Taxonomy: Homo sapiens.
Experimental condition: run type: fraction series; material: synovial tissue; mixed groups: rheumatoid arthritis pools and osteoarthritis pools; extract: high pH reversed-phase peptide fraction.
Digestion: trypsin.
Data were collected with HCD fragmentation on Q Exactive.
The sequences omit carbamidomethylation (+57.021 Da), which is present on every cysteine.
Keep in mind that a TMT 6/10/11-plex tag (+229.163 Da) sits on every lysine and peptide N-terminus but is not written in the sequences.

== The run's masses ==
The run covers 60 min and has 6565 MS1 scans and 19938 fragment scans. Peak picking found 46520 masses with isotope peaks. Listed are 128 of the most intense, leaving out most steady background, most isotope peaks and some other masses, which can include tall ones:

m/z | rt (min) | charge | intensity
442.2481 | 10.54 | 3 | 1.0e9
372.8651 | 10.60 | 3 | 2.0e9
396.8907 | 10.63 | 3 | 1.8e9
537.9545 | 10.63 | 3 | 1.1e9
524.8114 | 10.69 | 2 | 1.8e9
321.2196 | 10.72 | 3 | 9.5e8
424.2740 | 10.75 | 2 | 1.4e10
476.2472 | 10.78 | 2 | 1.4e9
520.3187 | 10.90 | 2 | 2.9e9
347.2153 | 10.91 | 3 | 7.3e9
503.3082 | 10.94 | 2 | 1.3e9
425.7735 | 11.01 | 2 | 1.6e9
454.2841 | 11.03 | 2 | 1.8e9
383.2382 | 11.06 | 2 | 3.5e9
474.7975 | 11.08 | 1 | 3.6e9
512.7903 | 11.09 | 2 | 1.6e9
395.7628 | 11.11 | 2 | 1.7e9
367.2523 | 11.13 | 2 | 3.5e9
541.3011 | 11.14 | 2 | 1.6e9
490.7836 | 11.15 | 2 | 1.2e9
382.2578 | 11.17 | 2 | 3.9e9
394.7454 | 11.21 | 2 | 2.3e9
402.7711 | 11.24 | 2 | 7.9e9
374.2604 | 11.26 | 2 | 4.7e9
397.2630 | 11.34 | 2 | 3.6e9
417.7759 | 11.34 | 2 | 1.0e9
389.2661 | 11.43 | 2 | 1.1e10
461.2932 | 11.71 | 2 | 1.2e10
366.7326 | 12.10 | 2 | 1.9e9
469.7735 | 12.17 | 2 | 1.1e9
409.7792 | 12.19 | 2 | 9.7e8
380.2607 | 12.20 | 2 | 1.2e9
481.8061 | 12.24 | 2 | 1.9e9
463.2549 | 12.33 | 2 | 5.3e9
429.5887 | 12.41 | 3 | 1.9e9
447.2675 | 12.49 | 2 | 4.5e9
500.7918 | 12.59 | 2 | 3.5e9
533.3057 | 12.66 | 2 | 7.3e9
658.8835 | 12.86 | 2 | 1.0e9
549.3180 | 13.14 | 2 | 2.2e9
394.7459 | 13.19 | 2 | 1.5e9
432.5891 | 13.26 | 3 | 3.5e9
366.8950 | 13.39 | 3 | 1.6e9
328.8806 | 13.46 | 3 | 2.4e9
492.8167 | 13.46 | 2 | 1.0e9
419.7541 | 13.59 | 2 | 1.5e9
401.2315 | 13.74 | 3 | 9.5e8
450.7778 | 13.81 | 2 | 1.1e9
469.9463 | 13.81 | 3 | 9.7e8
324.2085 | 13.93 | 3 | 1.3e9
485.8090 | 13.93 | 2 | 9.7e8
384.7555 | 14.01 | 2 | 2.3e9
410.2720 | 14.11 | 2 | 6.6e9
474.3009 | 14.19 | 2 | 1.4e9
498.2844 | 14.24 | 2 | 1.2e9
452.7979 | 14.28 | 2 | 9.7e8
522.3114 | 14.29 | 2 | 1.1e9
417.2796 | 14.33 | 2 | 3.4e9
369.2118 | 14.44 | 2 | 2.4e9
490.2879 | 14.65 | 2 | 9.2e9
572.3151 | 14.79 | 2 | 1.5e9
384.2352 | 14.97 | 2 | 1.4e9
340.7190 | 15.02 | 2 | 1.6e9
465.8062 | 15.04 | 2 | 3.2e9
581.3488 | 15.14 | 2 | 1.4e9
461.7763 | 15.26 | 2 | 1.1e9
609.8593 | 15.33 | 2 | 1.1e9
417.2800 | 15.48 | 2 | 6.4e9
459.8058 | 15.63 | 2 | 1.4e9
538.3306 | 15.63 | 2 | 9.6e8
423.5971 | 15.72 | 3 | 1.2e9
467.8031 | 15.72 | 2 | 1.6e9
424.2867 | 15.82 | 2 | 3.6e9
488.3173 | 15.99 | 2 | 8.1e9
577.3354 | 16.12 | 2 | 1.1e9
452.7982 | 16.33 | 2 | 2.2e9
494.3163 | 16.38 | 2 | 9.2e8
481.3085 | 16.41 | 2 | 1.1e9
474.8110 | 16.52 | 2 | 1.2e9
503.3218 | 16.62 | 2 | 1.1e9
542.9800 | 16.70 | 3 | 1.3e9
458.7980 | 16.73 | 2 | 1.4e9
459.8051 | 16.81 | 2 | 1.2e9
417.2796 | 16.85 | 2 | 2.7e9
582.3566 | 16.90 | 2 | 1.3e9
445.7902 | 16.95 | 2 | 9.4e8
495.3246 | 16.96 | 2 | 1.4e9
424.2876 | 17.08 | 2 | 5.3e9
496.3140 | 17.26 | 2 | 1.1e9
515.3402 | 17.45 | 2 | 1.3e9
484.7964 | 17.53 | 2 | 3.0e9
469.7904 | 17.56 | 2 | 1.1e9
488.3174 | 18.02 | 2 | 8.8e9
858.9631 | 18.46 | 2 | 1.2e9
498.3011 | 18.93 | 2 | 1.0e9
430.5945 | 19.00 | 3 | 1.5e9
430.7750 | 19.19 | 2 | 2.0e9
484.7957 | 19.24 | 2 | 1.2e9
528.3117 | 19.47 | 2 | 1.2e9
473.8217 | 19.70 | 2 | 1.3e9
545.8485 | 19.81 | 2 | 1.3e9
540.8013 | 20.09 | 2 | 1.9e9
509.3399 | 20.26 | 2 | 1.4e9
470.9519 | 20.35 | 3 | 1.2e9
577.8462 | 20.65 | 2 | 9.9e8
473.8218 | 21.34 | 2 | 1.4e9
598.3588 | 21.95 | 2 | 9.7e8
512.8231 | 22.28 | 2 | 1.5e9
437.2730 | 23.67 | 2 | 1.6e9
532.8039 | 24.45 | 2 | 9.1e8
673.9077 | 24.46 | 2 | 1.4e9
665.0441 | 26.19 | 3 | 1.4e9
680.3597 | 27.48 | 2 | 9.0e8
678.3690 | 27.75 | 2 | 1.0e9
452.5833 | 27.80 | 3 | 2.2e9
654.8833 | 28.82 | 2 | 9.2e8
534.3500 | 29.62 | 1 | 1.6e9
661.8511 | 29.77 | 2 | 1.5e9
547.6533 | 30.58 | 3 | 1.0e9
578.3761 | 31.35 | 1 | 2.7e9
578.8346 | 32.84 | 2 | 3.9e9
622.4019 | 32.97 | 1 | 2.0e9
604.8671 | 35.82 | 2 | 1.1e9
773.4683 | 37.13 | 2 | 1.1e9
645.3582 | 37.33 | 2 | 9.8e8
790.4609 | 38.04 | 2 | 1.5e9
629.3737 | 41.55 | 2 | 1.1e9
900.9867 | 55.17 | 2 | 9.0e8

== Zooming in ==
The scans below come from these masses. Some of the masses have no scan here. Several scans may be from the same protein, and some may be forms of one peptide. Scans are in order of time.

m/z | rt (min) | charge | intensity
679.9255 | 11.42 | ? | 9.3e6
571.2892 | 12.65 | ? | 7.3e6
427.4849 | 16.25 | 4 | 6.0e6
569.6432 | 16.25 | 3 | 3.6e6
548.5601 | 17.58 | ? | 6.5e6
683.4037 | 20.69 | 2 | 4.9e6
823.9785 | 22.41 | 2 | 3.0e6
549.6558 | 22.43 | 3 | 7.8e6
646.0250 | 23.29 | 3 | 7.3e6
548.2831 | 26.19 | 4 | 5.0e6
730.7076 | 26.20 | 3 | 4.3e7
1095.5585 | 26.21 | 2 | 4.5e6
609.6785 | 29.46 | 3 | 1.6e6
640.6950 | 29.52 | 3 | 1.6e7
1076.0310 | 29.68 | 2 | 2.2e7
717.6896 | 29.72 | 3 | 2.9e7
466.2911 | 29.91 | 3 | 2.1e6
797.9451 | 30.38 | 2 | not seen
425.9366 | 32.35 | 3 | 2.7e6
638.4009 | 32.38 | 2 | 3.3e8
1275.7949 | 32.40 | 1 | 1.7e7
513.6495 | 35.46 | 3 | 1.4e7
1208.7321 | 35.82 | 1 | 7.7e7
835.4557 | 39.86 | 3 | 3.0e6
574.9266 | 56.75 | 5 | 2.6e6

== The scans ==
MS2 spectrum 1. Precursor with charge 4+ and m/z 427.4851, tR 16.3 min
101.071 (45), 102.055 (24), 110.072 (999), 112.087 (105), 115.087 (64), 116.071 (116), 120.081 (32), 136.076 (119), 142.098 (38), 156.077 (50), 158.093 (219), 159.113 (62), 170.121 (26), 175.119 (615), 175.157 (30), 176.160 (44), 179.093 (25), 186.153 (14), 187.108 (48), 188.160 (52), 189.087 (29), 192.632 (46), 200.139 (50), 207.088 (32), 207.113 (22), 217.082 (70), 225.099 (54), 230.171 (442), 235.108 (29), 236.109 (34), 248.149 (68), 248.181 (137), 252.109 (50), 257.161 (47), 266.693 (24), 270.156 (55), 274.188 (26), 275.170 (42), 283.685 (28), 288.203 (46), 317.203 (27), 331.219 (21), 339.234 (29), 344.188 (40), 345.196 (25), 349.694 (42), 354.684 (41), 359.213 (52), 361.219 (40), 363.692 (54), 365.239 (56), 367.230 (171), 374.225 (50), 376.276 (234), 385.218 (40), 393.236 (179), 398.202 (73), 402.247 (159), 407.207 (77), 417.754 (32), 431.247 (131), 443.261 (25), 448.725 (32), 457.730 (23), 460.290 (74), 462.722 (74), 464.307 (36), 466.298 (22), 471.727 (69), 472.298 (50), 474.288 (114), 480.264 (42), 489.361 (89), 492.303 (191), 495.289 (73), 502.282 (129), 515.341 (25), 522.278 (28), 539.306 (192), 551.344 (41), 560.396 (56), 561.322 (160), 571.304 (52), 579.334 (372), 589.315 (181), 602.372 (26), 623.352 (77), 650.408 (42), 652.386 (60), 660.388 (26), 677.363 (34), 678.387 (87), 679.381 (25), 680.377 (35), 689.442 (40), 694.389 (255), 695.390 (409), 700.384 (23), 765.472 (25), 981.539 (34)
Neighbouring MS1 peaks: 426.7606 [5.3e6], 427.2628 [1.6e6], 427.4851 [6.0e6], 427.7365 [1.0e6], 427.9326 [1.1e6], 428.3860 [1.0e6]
Sequence: SGGASHSELIHNLR
Confidence: 99%
Fragment matches: [(175.119, "y1 +R"), (288.203, "y2 +L"), (402.247, "y3 +N"), (539.306, "y4 +H"), (270.156, "y4++"), (652.386, "y5 +I"), (765.472, "y6 +L"), (981.539, "y8 +SE"), (317.203, "b1 +S"), (374.225, "b2 +G"), (431.247, "b3 +G"), (502.282, "b4 +A"), (589.315, "b5 +S"), (363.692, "b6++ +H"), (407.207, "b7++ +S"), (471.727, "b8++ +E"), (158.093, "y1-NH3"), (385.218, "y3-NH3"), (522.278, "y4-NH3"), (571.304, "b5-H2O"), (354.684, "b6-H2O++"), (398.202, "b7-H2O++"), (462.722, "b8-H2O++"), (474.288, "a4"), (561.322, "a5"), (102.055, "Imm-E"), (110.072, "Imm-H"), (112.087, "Imm-R-NH3"), (230.171, "whole tag")]

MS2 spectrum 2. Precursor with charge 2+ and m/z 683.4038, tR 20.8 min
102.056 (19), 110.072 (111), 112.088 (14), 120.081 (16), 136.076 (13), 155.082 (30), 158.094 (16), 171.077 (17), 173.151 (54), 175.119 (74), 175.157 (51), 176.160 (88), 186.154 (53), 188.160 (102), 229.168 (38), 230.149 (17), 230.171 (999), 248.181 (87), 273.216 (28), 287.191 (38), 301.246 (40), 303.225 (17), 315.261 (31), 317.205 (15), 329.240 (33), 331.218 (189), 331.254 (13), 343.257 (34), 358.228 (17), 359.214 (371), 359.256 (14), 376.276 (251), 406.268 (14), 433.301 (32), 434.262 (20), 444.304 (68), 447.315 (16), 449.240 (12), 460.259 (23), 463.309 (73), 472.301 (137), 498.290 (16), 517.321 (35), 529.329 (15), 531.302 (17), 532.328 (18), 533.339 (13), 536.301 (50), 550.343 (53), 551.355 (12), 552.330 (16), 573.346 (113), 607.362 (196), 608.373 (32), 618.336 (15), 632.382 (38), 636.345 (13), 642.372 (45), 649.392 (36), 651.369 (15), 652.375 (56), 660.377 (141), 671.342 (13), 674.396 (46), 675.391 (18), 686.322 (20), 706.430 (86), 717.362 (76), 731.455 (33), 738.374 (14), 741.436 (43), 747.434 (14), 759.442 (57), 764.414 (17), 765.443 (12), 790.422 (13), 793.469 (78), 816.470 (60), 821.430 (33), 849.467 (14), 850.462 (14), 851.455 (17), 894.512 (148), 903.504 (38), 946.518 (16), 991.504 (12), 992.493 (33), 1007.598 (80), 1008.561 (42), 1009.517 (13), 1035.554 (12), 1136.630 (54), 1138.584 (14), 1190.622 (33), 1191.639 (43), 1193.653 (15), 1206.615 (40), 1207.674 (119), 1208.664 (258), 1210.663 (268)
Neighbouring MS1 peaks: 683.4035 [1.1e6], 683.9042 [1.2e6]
Sequence: EITSVGSSK
Confidence: 99%
Fragment matches: [(376.276, "y1 +K"), (463.309, "y2 +S"), (550.343, "y3 +S"), (607.362, "y4 +G"), (706.430, "y5 +V"), (793.469, "y6 +S"), (894.512, "y7 +T"), (1007.598, "y8 +I"), (359.214, "b1 +E"), (472.301, "b2 +I"), (573.346, "b3 +T"), (660.377, "b4 +S"), (759.442, "b5 +V"), (816.470, "b6 +G"), (903.504, "b7 +S"), (532.328, "y3-H2O"), (642.372, "b4-H2O"), (741.436, "b5-H2O"), (331.218, "a1"), (444.304, "a2"), (632.382, "a4"), (731.455, "a5"), (674.396, "parent-H2O++"), (102.056, "Imm-E"), (230.171, "whole tag")]

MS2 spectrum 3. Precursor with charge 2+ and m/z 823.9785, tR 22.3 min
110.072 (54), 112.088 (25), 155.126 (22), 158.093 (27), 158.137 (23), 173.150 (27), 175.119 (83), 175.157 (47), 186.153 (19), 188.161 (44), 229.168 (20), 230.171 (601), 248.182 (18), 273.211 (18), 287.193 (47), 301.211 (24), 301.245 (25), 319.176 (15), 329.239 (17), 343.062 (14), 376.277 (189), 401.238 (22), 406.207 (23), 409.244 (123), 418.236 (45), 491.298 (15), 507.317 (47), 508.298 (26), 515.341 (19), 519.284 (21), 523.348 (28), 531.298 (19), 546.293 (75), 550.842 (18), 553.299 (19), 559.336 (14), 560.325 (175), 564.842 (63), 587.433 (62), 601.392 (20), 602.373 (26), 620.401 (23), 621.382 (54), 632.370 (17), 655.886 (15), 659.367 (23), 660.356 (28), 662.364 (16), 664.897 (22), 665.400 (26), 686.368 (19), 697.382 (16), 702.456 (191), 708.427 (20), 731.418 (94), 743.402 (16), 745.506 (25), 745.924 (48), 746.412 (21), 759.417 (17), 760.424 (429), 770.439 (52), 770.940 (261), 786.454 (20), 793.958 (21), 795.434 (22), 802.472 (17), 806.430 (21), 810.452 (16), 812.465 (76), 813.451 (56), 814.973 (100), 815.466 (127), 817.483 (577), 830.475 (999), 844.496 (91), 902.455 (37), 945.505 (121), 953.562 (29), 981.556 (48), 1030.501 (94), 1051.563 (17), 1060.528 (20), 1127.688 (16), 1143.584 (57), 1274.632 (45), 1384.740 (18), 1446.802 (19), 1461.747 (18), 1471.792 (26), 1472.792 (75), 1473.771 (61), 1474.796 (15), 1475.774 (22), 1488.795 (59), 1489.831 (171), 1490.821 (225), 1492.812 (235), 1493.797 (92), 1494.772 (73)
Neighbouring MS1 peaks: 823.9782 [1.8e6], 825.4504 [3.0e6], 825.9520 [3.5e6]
Sequence: KDDPTLLSSGR
Confidence: 99%
Fragment matches: [(175.119, "y1 +R"), (319.176, "y3 +SG"), (406.207, "y4 +S"), (519.284, "y5 +L"), (632.370, "y6 +L"), (830.475, "y8 +PT"), (945.505, "y9 +D"), (1060.528, "y10 +D"), (587.433, "b1 +K"), (702.456, "b2 +D"), (817.483, "b3 +D"), (508.298, "b5++ +PT"), (564.842, "b6++ +L"), (621.382, "b7++ +L"), (664.897, "b8++ +S"), (158.093, "y1-NH3"), (812.465, "y8-H2O"), (813.451, "y8-NH3"), (655.886, "b8-H2O++"), (814.973, "parent-H2O++"), (815.466, "parent-NH3++"), (401.238, "internal-LLSS"), (112.088, "Imm-R-NH3"), (230.171, "whole tag"), (665.400, "b8++ M+1")]

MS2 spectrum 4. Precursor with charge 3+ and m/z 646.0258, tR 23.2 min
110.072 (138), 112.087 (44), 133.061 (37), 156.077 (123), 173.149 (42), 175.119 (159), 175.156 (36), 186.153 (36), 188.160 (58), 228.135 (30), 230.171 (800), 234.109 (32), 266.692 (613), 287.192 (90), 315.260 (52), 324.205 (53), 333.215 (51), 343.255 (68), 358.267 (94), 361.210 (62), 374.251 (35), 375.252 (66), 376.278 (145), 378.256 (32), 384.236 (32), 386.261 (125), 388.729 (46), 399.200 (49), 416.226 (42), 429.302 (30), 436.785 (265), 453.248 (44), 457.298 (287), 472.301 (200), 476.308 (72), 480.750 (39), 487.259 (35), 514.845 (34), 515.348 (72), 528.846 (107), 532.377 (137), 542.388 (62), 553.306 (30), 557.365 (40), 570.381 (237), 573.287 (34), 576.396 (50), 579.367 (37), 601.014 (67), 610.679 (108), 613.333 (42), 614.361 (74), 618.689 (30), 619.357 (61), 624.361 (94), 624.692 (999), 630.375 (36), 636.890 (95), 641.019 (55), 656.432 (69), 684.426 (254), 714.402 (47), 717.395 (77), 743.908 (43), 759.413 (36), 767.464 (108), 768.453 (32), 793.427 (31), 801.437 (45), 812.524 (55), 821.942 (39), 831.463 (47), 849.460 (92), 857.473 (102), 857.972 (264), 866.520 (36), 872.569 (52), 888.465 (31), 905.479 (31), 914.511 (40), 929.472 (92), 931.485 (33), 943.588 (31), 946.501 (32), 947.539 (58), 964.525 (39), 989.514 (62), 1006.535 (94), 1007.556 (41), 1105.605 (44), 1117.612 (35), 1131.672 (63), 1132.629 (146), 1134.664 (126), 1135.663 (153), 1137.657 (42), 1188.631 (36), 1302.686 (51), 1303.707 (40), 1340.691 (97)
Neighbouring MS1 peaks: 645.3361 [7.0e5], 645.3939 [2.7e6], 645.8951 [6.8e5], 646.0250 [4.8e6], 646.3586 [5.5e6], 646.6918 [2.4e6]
Sequence: GVAINM(+15.99)VTEEDKR
Confidence: 99%
Fragment matches: [(175.119, "y1 +R"), (532.377, "y2 +K"), (266.692, "y2++"), (324.205, "y3++ +D"), (388.729, "y4++ +E"), (453.248, "y5++ +E"), (1006.535, "y6 +T"), (1105.605, "y7 +V"), (553.306, "y7++"), (287.192, "b1 +G"), (386.261, "b2 +V"), (457.298, "b3 +A"), (570.381, "b4 +I"), (684.426, "b5 +N"), (831.463, "b6 +M(+15.99)"), (515.348, "y2-NH3"), (630.375, "y3-NH3"), (759.413, "y4-NH3"), (888.465, "y5-NH3"), (989.514, "y6-NH3"), (1302.686, "y9-CH4SO"), (767.464, "b6-CH4SO"), (1340.691, "b11-CH4SO"), (358.267, "a2"), (429.302, "a3"), (542.388, "a4"), (656.432, "a5"), (624.692, "parent-CH4SO+++"), (112.087, "Imm-R-NH3"), (230.171, "whole tag")]

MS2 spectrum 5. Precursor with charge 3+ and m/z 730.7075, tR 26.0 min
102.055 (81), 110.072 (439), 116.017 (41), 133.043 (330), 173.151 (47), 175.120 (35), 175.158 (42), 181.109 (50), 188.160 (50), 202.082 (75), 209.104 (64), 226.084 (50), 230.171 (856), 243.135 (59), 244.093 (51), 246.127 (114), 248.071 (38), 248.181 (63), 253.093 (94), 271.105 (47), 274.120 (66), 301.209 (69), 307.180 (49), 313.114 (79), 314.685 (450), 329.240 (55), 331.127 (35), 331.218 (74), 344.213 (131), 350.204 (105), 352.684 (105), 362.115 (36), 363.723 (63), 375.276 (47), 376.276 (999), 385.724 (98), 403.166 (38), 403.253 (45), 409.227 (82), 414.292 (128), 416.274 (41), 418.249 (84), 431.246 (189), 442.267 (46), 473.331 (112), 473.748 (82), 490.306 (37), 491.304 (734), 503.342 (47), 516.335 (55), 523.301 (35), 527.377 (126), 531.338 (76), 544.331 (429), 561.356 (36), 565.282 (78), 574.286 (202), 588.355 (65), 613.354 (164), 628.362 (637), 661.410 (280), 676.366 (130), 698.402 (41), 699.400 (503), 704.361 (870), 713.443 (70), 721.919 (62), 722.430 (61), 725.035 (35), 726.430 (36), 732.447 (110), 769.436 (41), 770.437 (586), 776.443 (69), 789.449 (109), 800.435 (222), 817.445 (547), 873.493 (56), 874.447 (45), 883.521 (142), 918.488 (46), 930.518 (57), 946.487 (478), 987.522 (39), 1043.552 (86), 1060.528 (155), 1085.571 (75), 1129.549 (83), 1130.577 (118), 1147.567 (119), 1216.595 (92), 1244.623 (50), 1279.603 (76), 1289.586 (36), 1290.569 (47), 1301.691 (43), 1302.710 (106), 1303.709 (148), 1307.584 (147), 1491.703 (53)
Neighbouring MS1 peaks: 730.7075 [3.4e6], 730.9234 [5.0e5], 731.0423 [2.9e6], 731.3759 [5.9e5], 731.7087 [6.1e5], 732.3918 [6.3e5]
Sequence: NSLCIENSCIAAHDK
Confidence: 99%
Fragment matches: [(376.276, "y1 +K"), (491.304, "y2 +D"), (628.362, "y3 +H"), (314.685, "y3++"), (699.400, "y4 +A"), (350.204, "y4++"), (770.437, "y5 +A"), (385.724, "y5++"), (883.521, "y6 +I"), (442.267, "y6++"), (1043.552, "y7 +C"), (1130.577, "y8 +S"), (1244.623, "y9 +N"), (344.213, "b1 +N"), (431.246, "b2 +S"), (544.331, "b3 +L"), (704.361, "b4 +C"), (817.445, "b5 +I"), (946.487, "b6 +E"), (1060.528, "b7 +N"), (1147.567, "b8 +S"), (1307.584, "b9 +C"), (1491.703, "b11 +IA"), (1129.549, "b8-H2O"), (1289.586, "b9-H2O"), (1290.569, "b9-NH3"), (403.253, "a2"), (516.335, "a3"), (676.366, "a4"), (789.449, "a5"), (918.488, "a6"), (1279.603, "a9"), (725.035, "parent-NH3+++"), (181.109, "internal-AH-CO"), (202.082, "internal-NS"), (209.104, "internal-AH"), (226.084, "internal-EN-H2O"), (243.135, "internal-IE"), (244.093, "internal-EN"), (246.127, "internal-LC-CO"), (248.071, "internal-SC"), (253.093, "internal-HD"), (274.120, "internal-LC"), (313.114, "internal-ENS-H2O"), (331.127, "internal-ENS"), (362.115, "internal-NSC"), (403.166, "internal-CIE"), (102.055, "Imm-E"), (110.072, "Imm-H"), (133.043, "Imm-C(cam)"), (230.171, "whole tag")]

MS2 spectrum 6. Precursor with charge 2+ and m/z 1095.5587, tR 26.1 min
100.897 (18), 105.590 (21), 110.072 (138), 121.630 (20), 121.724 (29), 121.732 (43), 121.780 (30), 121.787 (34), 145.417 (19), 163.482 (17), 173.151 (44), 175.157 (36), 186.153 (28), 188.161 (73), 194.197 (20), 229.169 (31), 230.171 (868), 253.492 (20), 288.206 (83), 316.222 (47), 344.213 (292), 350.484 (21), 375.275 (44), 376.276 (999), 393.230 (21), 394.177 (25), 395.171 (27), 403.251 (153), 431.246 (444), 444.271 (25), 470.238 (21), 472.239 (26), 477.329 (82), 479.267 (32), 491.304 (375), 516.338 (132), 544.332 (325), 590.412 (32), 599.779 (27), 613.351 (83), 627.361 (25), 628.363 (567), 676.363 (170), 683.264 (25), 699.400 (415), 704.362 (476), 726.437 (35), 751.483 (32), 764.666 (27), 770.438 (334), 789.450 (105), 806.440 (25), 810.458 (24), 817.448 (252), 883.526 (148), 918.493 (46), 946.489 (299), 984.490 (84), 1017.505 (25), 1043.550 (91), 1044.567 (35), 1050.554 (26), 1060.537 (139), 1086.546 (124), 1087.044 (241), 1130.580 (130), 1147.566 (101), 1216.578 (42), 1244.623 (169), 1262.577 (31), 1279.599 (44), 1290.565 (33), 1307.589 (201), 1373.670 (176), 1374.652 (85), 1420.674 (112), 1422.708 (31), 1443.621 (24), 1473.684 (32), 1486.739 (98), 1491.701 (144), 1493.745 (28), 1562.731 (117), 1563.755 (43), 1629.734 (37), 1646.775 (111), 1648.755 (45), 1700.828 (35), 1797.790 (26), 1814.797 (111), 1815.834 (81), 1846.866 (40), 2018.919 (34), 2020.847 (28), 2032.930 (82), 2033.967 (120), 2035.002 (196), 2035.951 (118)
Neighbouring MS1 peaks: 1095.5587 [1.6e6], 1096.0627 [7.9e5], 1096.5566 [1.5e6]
The same neutral mass as scan 5, in a different charge state and at about the same time. The peaks in common include scan 5's y2, y3, y4, y5, y6, y7, y8 and y9.
Sequence: NSLCIENSCIAAHDK
Confidence: 99%
Fragment matches: [(376.276, "y1 +K"), (491.304, "y2 +D"), (628.363, "y3 +H"), (699.400, "y4 +A"), (770.438, "y5 +A"), (883.526, "y6 +I"), (1043.550, "y7 +C"), (1130.580, "y8 +S"), (1244.623, "y9 +N"), (1373.670, "y10 +E"), (1486.739, "y11 +I"), (1646.775, "y12 +C"), (1846.866, "y14 +SL"), (344.213, "b1 +N"), (431.246, "b2 +S"), (544.332, "b3 +L"), (704.362, "b4 +C"), (817.448, "b5 +I"), (946.489, "b6 +E"), (1060.537, "b7 +N"), (1147.566, "b8 +S"), (1307.589, "b9 +C"), (1420.674, "b10 +I"), (1491.701, "b11 +A"), (1562.731, "b12 +A"), (1629.734, "y12-NH3"), (1290.565, "b9-NH3"), (1473.684, "b11-H2O"), (1797.790, "b14-NH3"), (316.222, "a1"), (403.251, "a2"), (516.338, "a3"), (676.363, "a4"), (789.450, "a5"), (918.493, "a6"), (1279.599, "a9"), (1086.546, "parent-H2O++"), (1087.044, "parent-NH3++"), (395.171, "internal-AAHD"), (110.072, "Imm-H"), (230.171, "whole tag")]

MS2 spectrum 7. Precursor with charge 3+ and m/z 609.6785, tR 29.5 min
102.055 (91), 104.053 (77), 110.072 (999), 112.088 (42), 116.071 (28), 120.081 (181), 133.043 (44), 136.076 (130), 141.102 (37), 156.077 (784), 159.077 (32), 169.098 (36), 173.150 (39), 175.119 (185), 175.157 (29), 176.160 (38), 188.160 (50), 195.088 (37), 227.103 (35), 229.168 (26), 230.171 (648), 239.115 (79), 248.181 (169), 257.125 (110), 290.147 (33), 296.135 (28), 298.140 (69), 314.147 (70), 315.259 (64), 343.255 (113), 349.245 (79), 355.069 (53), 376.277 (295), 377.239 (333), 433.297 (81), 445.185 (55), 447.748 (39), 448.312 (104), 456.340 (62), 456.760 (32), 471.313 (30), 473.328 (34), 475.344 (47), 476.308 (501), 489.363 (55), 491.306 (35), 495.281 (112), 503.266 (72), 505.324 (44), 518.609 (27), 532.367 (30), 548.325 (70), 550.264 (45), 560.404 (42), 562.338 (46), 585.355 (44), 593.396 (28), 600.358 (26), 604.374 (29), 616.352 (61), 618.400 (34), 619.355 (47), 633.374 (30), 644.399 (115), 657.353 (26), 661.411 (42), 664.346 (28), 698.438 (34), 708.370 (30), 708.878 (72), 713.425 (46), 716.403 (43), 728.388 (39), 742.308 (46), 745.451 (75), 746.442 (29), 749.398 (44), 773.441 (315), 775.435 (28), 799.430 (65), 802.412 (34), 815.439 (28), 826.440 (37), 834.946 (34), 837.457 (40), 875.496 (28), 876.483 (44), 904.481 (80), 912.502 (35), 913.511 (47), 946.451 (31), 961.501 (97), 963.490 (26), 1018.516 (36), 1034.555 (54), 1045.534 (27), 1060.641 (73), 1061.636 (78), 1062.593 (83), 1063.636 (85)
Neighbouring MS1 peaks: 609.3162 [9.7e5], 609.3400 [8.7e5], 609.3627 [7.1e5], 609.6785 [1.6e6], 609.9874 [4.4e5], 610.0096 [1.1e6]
Sequence: LIHEDGIIRPYDR picked at isotope +1
Confidence: 70%
Fragment matches: [(175.119, "y1 +R"), (290.147, "y2 +D"), (550.264, "y4 +PY"), (495.281, "y8++"), (343.255, "b1 +L"), (456.340, "b2 +I"), (593.396, "b3 +H"), (447.748, "b6++ +EDG"), (802.412, "y6-NH3"), (876.483, "b6-H2O"), (315.259, "a1"), (913.511, "parent++"), (102.055, "Imm-E"), (110.072, "Imm-H"), (112.088, "Imm-R-NH3"), (136.076, "Imm-Y"), (230.171, "whole tag")]

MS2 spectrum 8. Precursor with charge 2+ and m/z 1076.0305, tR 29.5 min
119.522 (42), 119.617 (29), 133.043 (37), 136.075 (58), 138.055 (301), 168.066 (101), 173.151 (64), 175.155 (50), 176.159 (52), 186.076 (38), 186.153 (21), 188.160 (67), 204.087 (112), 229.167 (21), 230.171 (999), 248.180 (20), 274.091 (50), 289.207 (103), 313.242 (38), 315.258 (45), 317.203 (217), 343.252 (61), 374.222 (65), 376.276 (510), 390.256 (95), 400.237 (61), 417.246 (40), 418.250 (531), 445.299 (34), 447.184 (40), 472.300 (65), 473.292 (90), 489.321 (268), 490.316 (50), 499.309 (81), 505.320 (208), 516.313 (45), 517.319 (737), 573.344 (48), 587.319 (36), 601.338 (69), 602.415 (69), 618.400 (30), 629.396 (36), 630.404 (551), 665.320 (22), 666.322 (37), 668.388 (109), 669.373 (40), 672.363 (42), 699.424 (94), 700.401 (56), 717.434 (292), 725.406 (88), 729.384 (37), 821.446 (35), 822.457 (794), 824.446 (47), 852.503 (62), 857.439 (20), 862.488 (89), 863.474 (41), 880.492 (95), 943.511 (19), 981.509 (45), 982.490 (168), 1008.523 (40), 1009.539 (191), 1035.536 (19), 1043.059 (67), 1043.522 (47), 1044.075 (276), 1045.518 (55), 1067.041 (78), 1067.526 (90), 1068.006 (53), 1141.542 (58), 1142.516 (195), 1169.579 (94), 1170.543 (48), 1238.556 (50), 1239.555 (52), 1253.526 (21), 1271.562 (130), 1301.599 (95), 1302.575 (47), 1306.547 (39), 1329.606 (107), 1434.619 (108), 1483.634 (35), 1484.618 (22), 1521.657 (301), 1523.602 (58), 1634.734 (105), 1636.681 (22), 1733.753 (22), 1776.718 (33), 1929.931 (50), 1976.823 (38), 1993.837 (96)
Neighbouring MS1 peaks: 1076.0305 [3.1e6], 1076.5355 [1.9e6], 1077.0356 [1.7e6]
Sequence: STVISYECCPGYEK
Confidence: 99%
Fragment matches: [(376.276, "y1 +K"), (505.320, "y2 +E"), (668.388, "y3 +Y"), (725.406, "y4 +G"), (822.457, "y5 +P"), (982.490, "y6 +C"), (1142.516, "y7 +C"), (1271.562, "y8 +E"), (1434.619, "y9 +Y"), (1521.657, "y10 +S"), (1634.734, "y11 +I"), (317.203, "b1 +S"), (418.250, "b2 +T"), (517.319, "b3 +V"), (630.404, "b4 +I"), (717.434, "b5 +S"), (880.492, "b6 +Y"), (1009.539, "b7 +E"), (1169.579, "b8 +C"), (1329.606, "b9 +C"), (400.237, "b2-H2O"), (499.309, "b3-H2O"), (699.424, "b5-H2O"), (862.488, "b6-H2O"), (289.207, "a1"), (390.256, "a2"), (489.321, "a3"), (852.503, "a6"), (1067.041, "parent-H2O++"), (1067.526, "parent-NH3++"), (133.043, "Imm-C(cam)"), (136.075, "Imm-Y"), (230.171, "whole tag")]

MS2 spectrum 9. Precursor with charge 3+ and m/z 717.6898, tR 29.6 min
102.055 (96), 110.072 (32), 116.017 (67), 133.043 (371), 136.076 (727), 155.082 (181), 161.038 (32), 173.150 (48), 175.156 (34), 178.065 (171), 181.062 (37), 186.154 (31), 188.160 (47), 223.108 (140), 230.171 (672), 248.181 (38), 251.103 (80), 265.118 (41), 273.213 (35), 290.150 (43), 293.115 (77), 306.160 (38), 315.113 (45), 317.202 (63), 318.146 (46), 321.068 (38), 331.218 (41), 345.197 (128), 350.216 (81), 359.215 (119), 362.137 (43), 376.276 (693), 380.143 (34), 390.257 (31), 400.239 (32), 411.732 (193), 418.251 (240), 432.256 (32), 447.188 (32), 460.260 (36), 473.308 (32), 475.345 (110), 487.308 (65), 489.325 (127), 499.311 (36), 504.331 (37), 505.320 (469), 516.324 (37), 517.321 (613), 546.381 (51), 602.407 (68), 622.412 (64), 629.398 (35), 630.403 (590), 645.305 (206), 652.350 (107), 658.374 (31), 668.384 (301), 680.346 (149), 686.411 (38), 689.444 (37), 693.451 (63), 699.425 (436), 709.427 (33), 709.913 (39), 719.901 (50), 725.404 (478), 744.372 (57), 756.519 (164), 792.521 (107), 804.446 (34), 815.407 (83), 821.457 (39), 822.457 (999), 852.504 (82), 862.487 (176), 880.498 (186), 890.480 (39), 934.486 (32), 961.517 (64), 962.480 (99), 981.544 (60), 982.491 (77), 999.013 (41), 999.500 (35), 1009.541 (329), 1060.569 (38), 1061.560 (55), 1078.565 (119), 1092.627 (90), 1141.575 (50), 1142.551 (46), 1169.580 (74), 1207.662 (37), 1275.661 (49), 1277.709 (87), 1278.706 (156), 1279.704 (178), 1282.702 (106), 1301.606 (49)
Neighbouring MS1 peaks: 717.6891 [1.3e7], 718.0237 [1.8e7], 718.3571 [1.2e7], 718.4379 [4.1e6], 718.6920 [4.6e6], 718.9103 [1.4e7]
The same neutral mass as scan 8, at another charge and at about the same time. The peaks in common include that scan's b7, b8, y1, y2, y3, y4, y5 and y6.
Sequence: STVISYECCPGYEK
Confidence: 99%
Fragment matches: [(376.276, "y1 +K"), (505.320, "y2 +E"), (668.384, "y3 +Y"), (725.404, "y4 +G"), (822.457, "y5 +P"), (411.732, "y5++"), (982.491, "y6 +C"), (317.202, "b1 +S"), (418.251, "b2 +T"), (517.321, "b3 +V"), (630.403, "b4 +I"), (880.498, "b6 +SY"), (1009.541, "b7 +E"), (1169.580, "b8 +C"), (487.308, "y2-H2O"), (804.446, "y5-H2O"), (400.239, "b2-H2O"), (499.311, "b3-H2O"), (699.425, "b5-H2O"), (862.487, "b6-H2O"), (390.257, "a2"), (489.325, "a3"), (602.407, "a4"), (852.504, "a6"), (981.544, "a7"), (1141.575, "a8"), (155.082, "internal-PG"), (223.108, "internal-SY-CO"), (251.103, "internal-SY"), (265.118, "internal-YE-CO"), (293.115, "internal-YE"), (315.113, "internal-CPG"), (318.146, "internal-PGY"), (321.068, "internal-CC"), (362.137, "internal-SYE-H2O"), (380.143, "internal-SYE"), (447.188, "internal-PGYE"), (102.055, "Imm-E"), (133.043, "Imm-C(cam)"), (136.076, "Imm-Y"), (230.171, "whole tag")]

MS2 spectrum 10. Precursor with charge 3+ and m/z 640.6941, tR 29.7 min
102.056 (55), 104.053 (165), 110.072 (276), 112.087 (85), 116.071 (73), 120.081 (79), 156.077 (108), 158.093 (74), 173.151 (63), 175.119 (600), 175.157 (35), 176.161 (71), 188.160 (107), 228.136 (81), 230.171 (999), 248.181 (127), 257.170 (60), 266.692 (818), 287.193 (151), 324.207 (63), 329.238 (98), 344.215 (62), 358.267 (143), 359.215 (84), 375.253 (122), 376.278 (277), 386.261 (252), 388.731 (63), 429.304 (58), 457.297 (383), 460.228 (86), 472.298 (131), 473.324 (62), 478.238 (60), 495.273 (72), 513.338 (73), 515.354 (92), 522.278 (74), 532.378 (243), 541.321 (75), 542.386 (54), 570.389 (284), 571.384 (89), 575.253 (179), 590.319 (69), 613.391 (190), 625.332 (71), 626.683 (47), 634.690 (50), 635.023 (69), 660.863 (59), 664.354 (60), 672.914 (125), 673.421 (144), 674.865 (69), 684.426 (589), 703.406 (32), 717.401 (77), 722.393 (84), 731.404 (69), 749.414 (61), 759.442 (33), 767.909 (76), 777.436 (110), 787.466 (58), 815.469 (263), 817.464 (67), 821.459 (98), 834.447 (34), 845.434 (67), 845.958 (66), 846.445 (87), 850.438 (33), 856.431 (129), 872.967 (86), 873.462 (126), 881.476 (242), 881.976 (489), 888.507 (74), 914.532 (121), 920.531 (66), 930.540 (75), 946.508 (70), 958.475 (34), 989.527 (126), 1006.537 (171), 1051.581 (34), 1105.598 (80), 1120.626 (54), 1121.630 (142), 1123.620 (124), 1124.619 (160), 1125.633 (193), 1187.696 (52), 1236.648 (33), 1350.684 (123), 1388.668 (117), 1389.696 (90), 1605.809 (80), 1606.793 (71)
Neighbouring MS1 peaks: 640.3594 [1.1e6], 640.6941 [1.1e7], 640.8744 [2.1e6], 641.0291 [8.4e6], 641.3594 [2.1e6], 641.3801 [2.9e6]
Compared with scan 4, the neutral mass is about 16.00 Da lighter. Shared peaks include scan 4's b5, y1, y2, y2++, y3++, y4++, y6 and y7. Shifted by that mass: scan 4's b6 to 815.469.
Sequence: GVAINMVTEEDKR
Confidence: 99%
Fragment matches: [(175.119, "y1 +R"), (532.378, "y2 +K"), (266.692, "y2++"), (324.207, "y3++ +D"), (388.731, "y4++ +E"), (1006.537, "y6 +TE"), (1105.598, "y7 +V"), (1236.648, "y8 +M"), (1350.684, "y9 +N"), (767.909, "y11++ +AI"), (287.193, "b1 +G"), (386.261, "b2 +V"), (457.297, "b3 +A"), (570.389, "b4 +I"), (684.426, "b5 +N"), (815.469, "b6 +M"), (914.532, "b7 +V"), (158.093, "y1-NH3"), (515.354, "y2-NH3"), (989.527, "y6-NH3"), (358.267, "a2"), (429.304, "a3"), (542.386, "a4"), (787.466, "a6"), (634.690, "parent-H2O+++"), (635.023, "parent-NH3+++"), (228.136, "internal-IN"), (102.056, "Imm-E"), (104.053, "Imm-M"), (112.087, "Imm-R-NH3"), (230.171, "whole tag")]

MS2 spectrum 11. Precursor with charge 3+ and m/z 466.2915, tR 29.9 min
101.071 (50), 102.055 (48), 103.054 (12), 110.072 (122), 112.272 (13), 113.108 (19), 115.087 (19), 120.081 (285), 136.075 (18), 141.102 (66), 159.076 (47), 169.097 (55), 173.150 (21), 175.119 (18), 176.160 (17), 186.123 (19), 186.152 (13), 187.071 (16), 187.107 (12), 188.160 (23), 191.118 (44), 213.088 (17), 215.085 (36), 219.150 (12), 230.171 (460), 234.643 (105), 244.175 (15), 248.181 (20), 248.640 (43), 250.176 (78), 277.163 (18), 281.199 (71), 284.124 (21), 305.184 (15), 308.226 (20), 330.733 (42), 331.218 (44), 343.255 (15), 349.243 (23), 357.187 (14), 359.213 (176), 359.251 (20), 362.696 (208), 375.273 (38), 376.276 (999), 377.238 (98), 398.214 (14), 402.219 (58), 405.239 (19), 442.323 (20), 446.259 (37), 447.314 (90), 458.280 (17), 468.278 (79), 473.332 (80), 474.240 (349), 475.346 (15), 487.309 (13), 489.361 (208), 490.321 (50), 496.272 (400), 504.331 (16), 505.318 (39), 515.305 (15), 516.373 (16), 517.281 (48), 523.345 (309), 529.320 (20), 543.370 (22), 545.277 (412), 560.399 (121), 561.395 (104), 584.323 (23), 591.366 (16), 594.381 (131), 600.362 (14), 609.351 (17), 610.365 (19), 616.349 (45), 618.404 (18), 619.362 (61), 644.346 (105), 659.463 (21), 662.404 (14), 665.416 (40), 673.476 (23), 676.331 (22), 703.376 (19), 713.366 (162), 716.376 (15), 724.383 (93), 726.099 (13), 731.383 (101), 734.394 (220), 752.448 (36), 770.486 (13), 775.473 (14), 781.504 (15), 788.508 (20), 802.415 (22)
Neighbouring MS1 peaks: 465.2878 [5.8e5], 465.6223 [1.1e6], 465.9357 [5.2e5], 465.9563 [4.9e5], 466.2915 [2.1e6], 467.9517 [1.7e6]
Sequence: EHLDIAIK
Confidence: 99%
Fragment matches: [(376.276, "y1 +K"), (489.361, "y2 +I"), (560.399, "y3 +A"), (673.476, "y4 +I"), (788.508, "y5 +D"), (359.213, "b1 +E"), (496.272, "b2 +H"), (248.640, "b2++"), (609.351, "b3 +L"), (305.184, "b3++"), (724.383, "b4 +D"), (362.696, "b4++"), (359.251, "y1-NH3"), (543.370, "y3-NH3"), (331.218, "a1"), (468.278, "a2"), (102.055, "Imm-E"), (110.072, "Imm-H"), (230.171, "whole tag")]

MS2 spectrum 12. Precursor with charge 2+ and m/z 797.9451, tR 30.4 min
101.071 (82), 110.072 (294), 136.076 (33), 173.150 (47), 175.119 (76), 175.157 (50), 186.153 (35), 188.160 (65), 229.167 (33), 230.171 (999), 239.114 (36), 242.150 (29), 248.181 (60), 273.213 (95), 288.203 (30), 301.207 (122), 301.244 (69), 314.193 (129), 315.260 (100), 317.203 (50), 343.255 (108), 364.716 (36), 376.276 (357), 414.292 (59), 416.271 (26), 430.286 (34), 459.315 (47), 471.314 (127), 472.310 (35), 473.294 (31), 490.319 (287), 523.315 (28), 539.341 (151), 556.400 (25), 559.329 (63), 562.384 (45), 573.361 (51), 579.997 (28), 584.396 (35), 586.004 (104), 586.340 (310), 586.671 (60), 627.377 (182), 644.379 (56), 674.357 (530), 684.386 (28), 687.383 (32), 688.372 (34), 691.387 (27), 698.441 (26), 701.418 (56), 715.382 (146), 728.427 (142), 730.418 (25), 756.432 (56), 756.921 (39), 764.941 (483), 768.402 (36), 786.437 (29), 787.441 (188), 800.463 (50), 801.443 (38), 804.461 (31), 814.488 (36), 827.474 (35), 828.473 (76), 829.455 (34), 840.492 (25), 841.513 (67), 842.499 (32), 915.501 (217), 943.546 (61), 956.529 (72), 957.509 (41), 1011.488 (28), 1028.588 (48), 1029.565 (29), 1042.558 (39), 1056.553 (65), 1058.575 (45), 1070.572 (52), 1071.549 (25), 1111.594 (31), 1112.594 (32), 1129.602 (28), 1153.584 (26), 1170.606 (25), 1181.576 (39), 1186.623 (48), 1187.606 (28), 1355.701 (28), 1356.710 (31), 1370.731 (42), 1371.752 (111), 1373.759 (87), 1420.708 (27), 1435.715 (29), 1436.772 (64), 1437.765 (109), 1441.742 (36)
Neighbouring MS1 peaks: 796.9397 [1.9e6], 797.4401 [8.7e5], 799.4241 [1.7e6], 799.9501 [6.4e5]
Sequence: ALGLNENDYK
Confidence: 90%
Fragment matches: [(376.276, "y1 +K"), (539.341, "y2 +Y"), (768.402, "y4 +ND"), (1011.488, "y6 +NE"), (301.207, "b1 +A"), (414.292, "b2 +L"), (471.314, "b3 +G"), (584.396, "b4 +L"), (698.441, "b5 +N"), (1056.553, "b8 +END"), (273.213, "a1"), (556.400, "a4"), (136.076, "Imm-Y"), (230.171, "whole tag")]

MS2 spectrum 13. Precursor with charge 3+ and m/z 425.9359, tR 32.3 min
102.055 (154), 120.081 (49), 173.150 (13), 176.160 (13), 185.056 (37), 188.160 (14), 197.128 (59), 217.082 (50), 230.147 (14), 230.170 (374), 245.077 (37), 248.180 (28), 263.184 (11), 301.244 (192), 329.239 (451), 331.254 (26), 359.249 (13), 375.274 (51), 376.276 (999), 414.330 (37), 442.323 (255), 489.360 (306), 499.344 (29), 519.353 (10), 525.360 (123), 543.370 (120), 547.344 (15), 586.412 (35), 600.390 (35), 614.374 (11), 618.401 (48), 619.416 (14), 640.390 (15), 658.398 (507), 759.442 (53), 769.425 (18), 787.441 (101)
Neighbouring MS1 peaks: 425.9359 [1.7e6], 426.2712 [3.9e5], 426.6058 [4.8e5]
Sequence: VLTDELK
Confidence: 99%
Fragment matches: [(376.276, "y1 +K"), (489.360, "y2 +L"), (618.401, "y3 +E"), (329.239, "b1 +V"), (442.323, "b2 +L"), (543.370, "b3 +T"), (658.398, "b4 +D"), (787.441, "b5 +E"), (359.249, "y1-NH3"), (600.390, "y3-H2O"), (525.360, "b3-H2O"), (640.390, "b4-H2O"), (769.425, "b5-H2O"), (301.244, "a1"), (414.330, "a2"), (759.442, "a5"), (217.082, "internal-TD"), (245.077, "internal-DE"), (102.055, "Imm-E"), (230.170, "whole tag")]

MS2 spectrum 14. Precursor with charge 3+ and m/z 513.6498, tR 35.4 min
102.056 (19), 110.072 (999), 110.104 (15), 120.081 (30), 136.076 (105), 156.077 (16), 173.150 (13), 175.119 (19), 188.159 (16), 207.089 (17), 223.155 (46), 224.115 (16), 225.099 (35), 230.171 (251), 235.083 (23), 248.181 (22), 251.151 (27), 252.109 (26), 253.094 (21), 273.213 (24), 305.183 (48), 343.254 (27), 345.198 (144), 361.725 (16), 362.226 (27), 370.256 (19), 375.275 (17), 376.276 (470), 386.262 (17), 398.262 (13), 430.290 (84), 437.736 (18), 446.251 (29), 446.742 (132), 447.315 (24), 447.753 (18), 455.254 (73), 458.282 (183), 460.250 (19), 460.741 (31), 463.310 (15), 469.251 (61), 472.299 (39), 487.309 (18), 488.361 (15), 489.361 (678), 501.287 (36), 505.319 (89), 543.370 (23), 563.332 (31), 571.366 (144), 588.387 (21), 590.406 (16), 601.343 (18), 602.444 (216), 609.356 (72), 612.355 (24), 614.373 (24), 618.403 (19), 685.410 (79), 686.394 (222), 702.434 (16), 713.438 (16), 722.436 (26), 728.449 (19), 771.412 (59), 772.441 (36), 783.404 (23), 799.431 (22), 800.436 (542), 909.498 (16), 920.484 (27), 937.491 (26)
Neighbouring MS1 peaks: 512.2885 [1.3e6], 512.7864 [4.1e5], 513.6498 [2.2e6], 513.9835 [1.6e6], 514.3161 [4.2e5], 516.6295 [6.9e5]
Sequence: DLLN(+0.98)NHILK
Confidence: 55%
Also possible: DLLNN(+0.98)HILK [40%]
Localization is not certain.
Fragment matches (first sequence): [(376.276, "y1 +K"), (489.361, "y2 +L"), (602.444, "y3 +I"), (370.256, "y4++ +H"), (345.198, "b1 +D"), (458.282, "b2 +L"), (571.366, "b3 +L"), (686.394, "b4 +N(+0.98)"), (800.436, "b5 +N"), (937.491, "b6 +H"), (469.251, "b6++"), (783.404, "b5-NH3"), (460.250, "b6-H2O++"), (460.741, "b6-NH3++"), (430.290, "a2"), (543.370, "a3"), (772.441, "a5"), (909.498, "a6"), (223.155, "internal-HI-CO"), (224.115, "internal-NH-CO"), (251.151, "internal-HI"), (252.109, "internal-NH"), (110.072, "Imm-H"), (230.171, "whole tag")]

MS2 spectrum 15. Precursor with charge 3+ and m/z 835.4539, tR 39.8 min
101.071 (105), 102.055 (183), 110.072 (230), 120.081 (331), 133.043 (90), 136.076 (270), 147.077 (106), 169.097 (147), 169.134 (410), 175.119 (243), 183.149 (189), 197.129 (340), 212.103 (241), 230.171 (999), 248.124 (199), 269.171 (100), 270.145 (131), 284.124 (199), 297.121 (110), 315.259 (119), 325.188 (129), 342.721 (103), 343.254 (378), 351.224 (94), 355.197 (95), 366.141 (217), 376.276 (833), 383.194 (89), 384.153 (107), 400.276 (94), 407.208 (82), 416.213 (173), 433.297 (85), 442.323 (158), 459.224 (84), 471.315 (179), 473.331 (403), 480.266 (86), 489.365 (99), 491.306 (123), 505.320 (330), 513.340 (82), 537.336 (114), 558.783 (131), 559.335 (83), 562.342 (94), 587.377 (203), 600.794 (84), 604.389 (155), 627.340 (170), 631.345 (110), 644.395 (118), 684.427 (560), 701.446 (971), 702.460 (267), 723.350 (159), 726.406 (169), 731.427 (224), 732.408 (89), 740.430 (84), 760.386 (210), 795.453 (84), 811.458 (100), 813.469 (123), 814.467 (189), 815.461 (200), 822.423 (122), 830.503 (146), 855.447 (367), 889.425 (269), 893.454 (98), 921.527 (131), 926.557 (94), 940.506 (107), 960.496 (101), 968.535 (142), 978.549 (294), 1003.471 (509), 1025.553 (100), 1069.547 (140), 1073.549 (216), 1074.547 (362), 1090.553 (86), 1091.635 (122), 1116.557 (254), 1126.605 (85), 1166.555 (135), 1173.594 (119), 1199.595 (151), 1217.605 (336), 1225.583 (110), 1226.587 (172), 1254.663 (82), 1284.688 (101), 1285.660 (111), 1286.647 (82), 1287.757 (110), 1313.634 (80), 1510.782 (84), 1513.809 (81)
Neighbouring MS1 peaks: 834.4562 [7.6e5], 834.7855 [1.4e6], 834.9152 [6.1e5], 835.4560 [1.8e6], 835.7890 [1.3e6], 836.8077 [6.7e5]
Sequence: IQCEENLTPVIGGYPVEK
Confidence: 99%
Fragment matches: [(376.276, "y1 +K"), (505.320, "y2 +E"), (604.389, "y3 +V"), (701.446, "y4 +P"), (351.224, "y4++"), (921.527, "y6 +GY"), (978.549, "y7 +G"), (1091.635, "y8 +I"), (1287.757, "y10 +PV"), (343.254, "b1 +I"), (471.315, "b2 +Q"), (631.345, "b3 +C"), (760.386, "b4 +E"), (889.425, "b5 +E"), (1003.471, "b6 +N"), (1116.557, "b7 +L"), (1217.605, "b8 +T"), (1199.595, "b8-H2O"), (315.259, "a1"), (101.071, "Imm-Q"), (102.055, "Imm-E"), (133.043, "Imm-C(cam)"), (136.076, "Imm-Y"), (230.171, "whole tag")]

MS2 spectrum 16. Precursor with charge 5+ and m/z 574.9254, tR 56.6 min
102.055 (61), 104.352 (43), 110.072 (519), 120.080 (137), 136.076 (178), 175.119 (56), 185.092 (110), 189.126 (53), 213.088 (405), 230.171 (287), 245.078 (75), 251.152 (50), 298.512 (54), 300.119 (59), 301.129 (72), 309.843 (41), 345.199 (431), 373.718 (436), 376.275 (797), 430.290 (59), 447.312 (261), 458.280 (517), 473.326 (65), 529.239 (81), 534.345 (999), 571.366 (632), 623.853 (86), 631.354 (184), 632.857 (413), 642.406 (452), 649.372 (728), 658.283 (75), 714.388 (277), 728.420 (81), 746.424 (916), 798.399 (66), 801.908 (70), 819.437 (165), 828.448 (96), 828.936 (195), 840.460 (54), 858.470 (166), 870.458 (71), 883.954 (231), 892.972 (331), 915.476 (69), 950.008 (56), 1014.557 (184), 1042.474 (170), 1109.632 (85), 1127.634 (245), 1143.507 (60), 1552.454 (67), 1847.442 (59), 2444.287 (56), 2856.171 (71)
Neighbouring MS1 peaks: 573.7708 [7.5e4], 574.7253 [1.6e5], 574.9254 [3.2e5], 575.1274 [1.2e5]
Sequence: DILATN(+0.98)GVIHYIDELLIPDSAK picked at isotope +1
Confidence: 90%
Fragment matches: [(376.275, "y1 +K"), (447.312, "y2 +A"), (534.345, "y3 +S"), (649.372, "y4 +D"), (746.424, "y5 +P"), (373.718, "y5++"), (345.199, "b1 +D"), (458.280, "b2 +I"), (571.366, "b3 +L"), (642.406, "b4 +A"), (858.470, "b6 +TN(+0.98)"), (1014.557, "b8 +GV"), (1127.634, "b9 +I"), (632.857, "b10++ +H"), (714.388, "b11++ +Y"), (828.448, "b13++ +ID"), (892.972, "b14++ +E"), (631.354, "y4-H2O"), (728.420, "y5-H2O"), (840.460, "b6-H2O"), (1109.632, "b9-H2O"), (623.853, "b10-H2O++"), (819.437, "b13-H2O++"), (883.954, "b14-H2O++"), (430.290, "a2"), (185.092, "internal-PD-CO"), (213.088, "internal-PD"), (245.078, "internal-DE"), (251.152, "internal-IH"), (300.119, "internal-PDS"), (301.129, "internal-HY"), (529.239, "internal-HYID"), (102.055, "Imm-E"), (110.072, "Imm-H"), (136.076, "Imm-Y"), (230.171, "whole tag")]

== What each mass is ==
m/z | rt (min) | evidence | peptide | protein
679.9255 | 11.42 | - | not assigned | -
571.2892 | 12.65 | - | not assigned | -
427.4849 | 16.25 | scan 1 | SGGASHSELIHNLR | PCMT1
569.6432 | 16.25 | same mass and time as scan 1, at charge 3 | SGGASHSELIHNLR | PCMT1
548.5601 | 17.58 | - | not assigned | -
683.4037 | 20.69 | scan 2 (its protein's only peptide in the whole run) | EITSVGSSK | EIF2B4 (rests on one peptide)
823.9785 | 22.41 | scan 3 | KDDPTLLSSGR | PCMT1
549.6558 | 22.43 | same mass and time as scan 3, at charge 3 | KDDPTLLSSGR | PCMT1
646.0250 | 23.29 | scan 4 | GVAINM(+15.99)VTEEDKR | EIF4A1
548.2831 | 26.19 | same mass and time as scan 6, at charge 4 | NSLCIENSCIAAHDK | TGFBI
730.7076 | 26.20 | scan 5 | NSLCIENSCIAAHDK | TGFBI
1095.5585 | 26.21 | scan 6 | NSLCIENSCIAAHDK | TGFBI
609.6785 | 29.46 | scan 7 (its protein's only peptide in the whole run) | LIHEDGIIRPYDR picked at isotope +1 (uncertain) | VPS13C, if the peptide is right (rests on one peptide)
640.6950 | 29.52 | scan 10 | GVAINMVTEEDKR | EIF4A1
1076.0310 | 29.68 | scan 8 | STVISYECCPGYEK | TGFBI
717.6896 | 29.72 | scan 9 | STVISYECCPGYEK | TGFBI
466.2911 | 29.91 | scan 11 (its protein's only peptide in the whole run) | EHLDIAIK | RMDN2 (rests on one peptide)
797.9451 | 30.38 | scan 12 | ALGLNENDYK | MYO6
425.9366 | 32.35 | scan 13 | VLTDELK | TGFBI
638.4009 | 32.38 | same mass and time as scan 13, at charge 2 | VLTDELK | TGFBI
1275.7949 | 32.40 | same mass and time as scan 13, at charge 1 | VLTDELK | TGFBI
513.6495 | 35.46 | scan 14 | DLLN(+0.98)NHILK (site uncertain) | TGFBI
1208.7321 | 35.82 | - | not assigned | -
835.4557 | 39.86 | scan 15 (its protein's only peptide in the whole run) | IQCEENLTPVIGGYPVEK | CRTAP (rests on one peptide)
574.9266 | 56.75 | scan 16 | DILATN(+0.98)GVIHYIDELLIPDSAK picked at isotope +1 | TGFBI

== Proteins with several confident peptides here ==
- Scans 1 and 3: 2 peptides of Protein-L-isoaspartate(D-aspartate) O-methyltransferase (PCMT1, P22061). These scans cover residues 5-18 and 125-135 of its 227 residues.
- Scans 5, 6, 8, 9, 13, 14 and 16: 5 peptides of Transforming growth factor-beta-induced protein ig-h3 (TGFBI, Q15582). These scans cover residues 77-90, 180-186, 305-313, 356-377 and 470-484 of its 683 residues.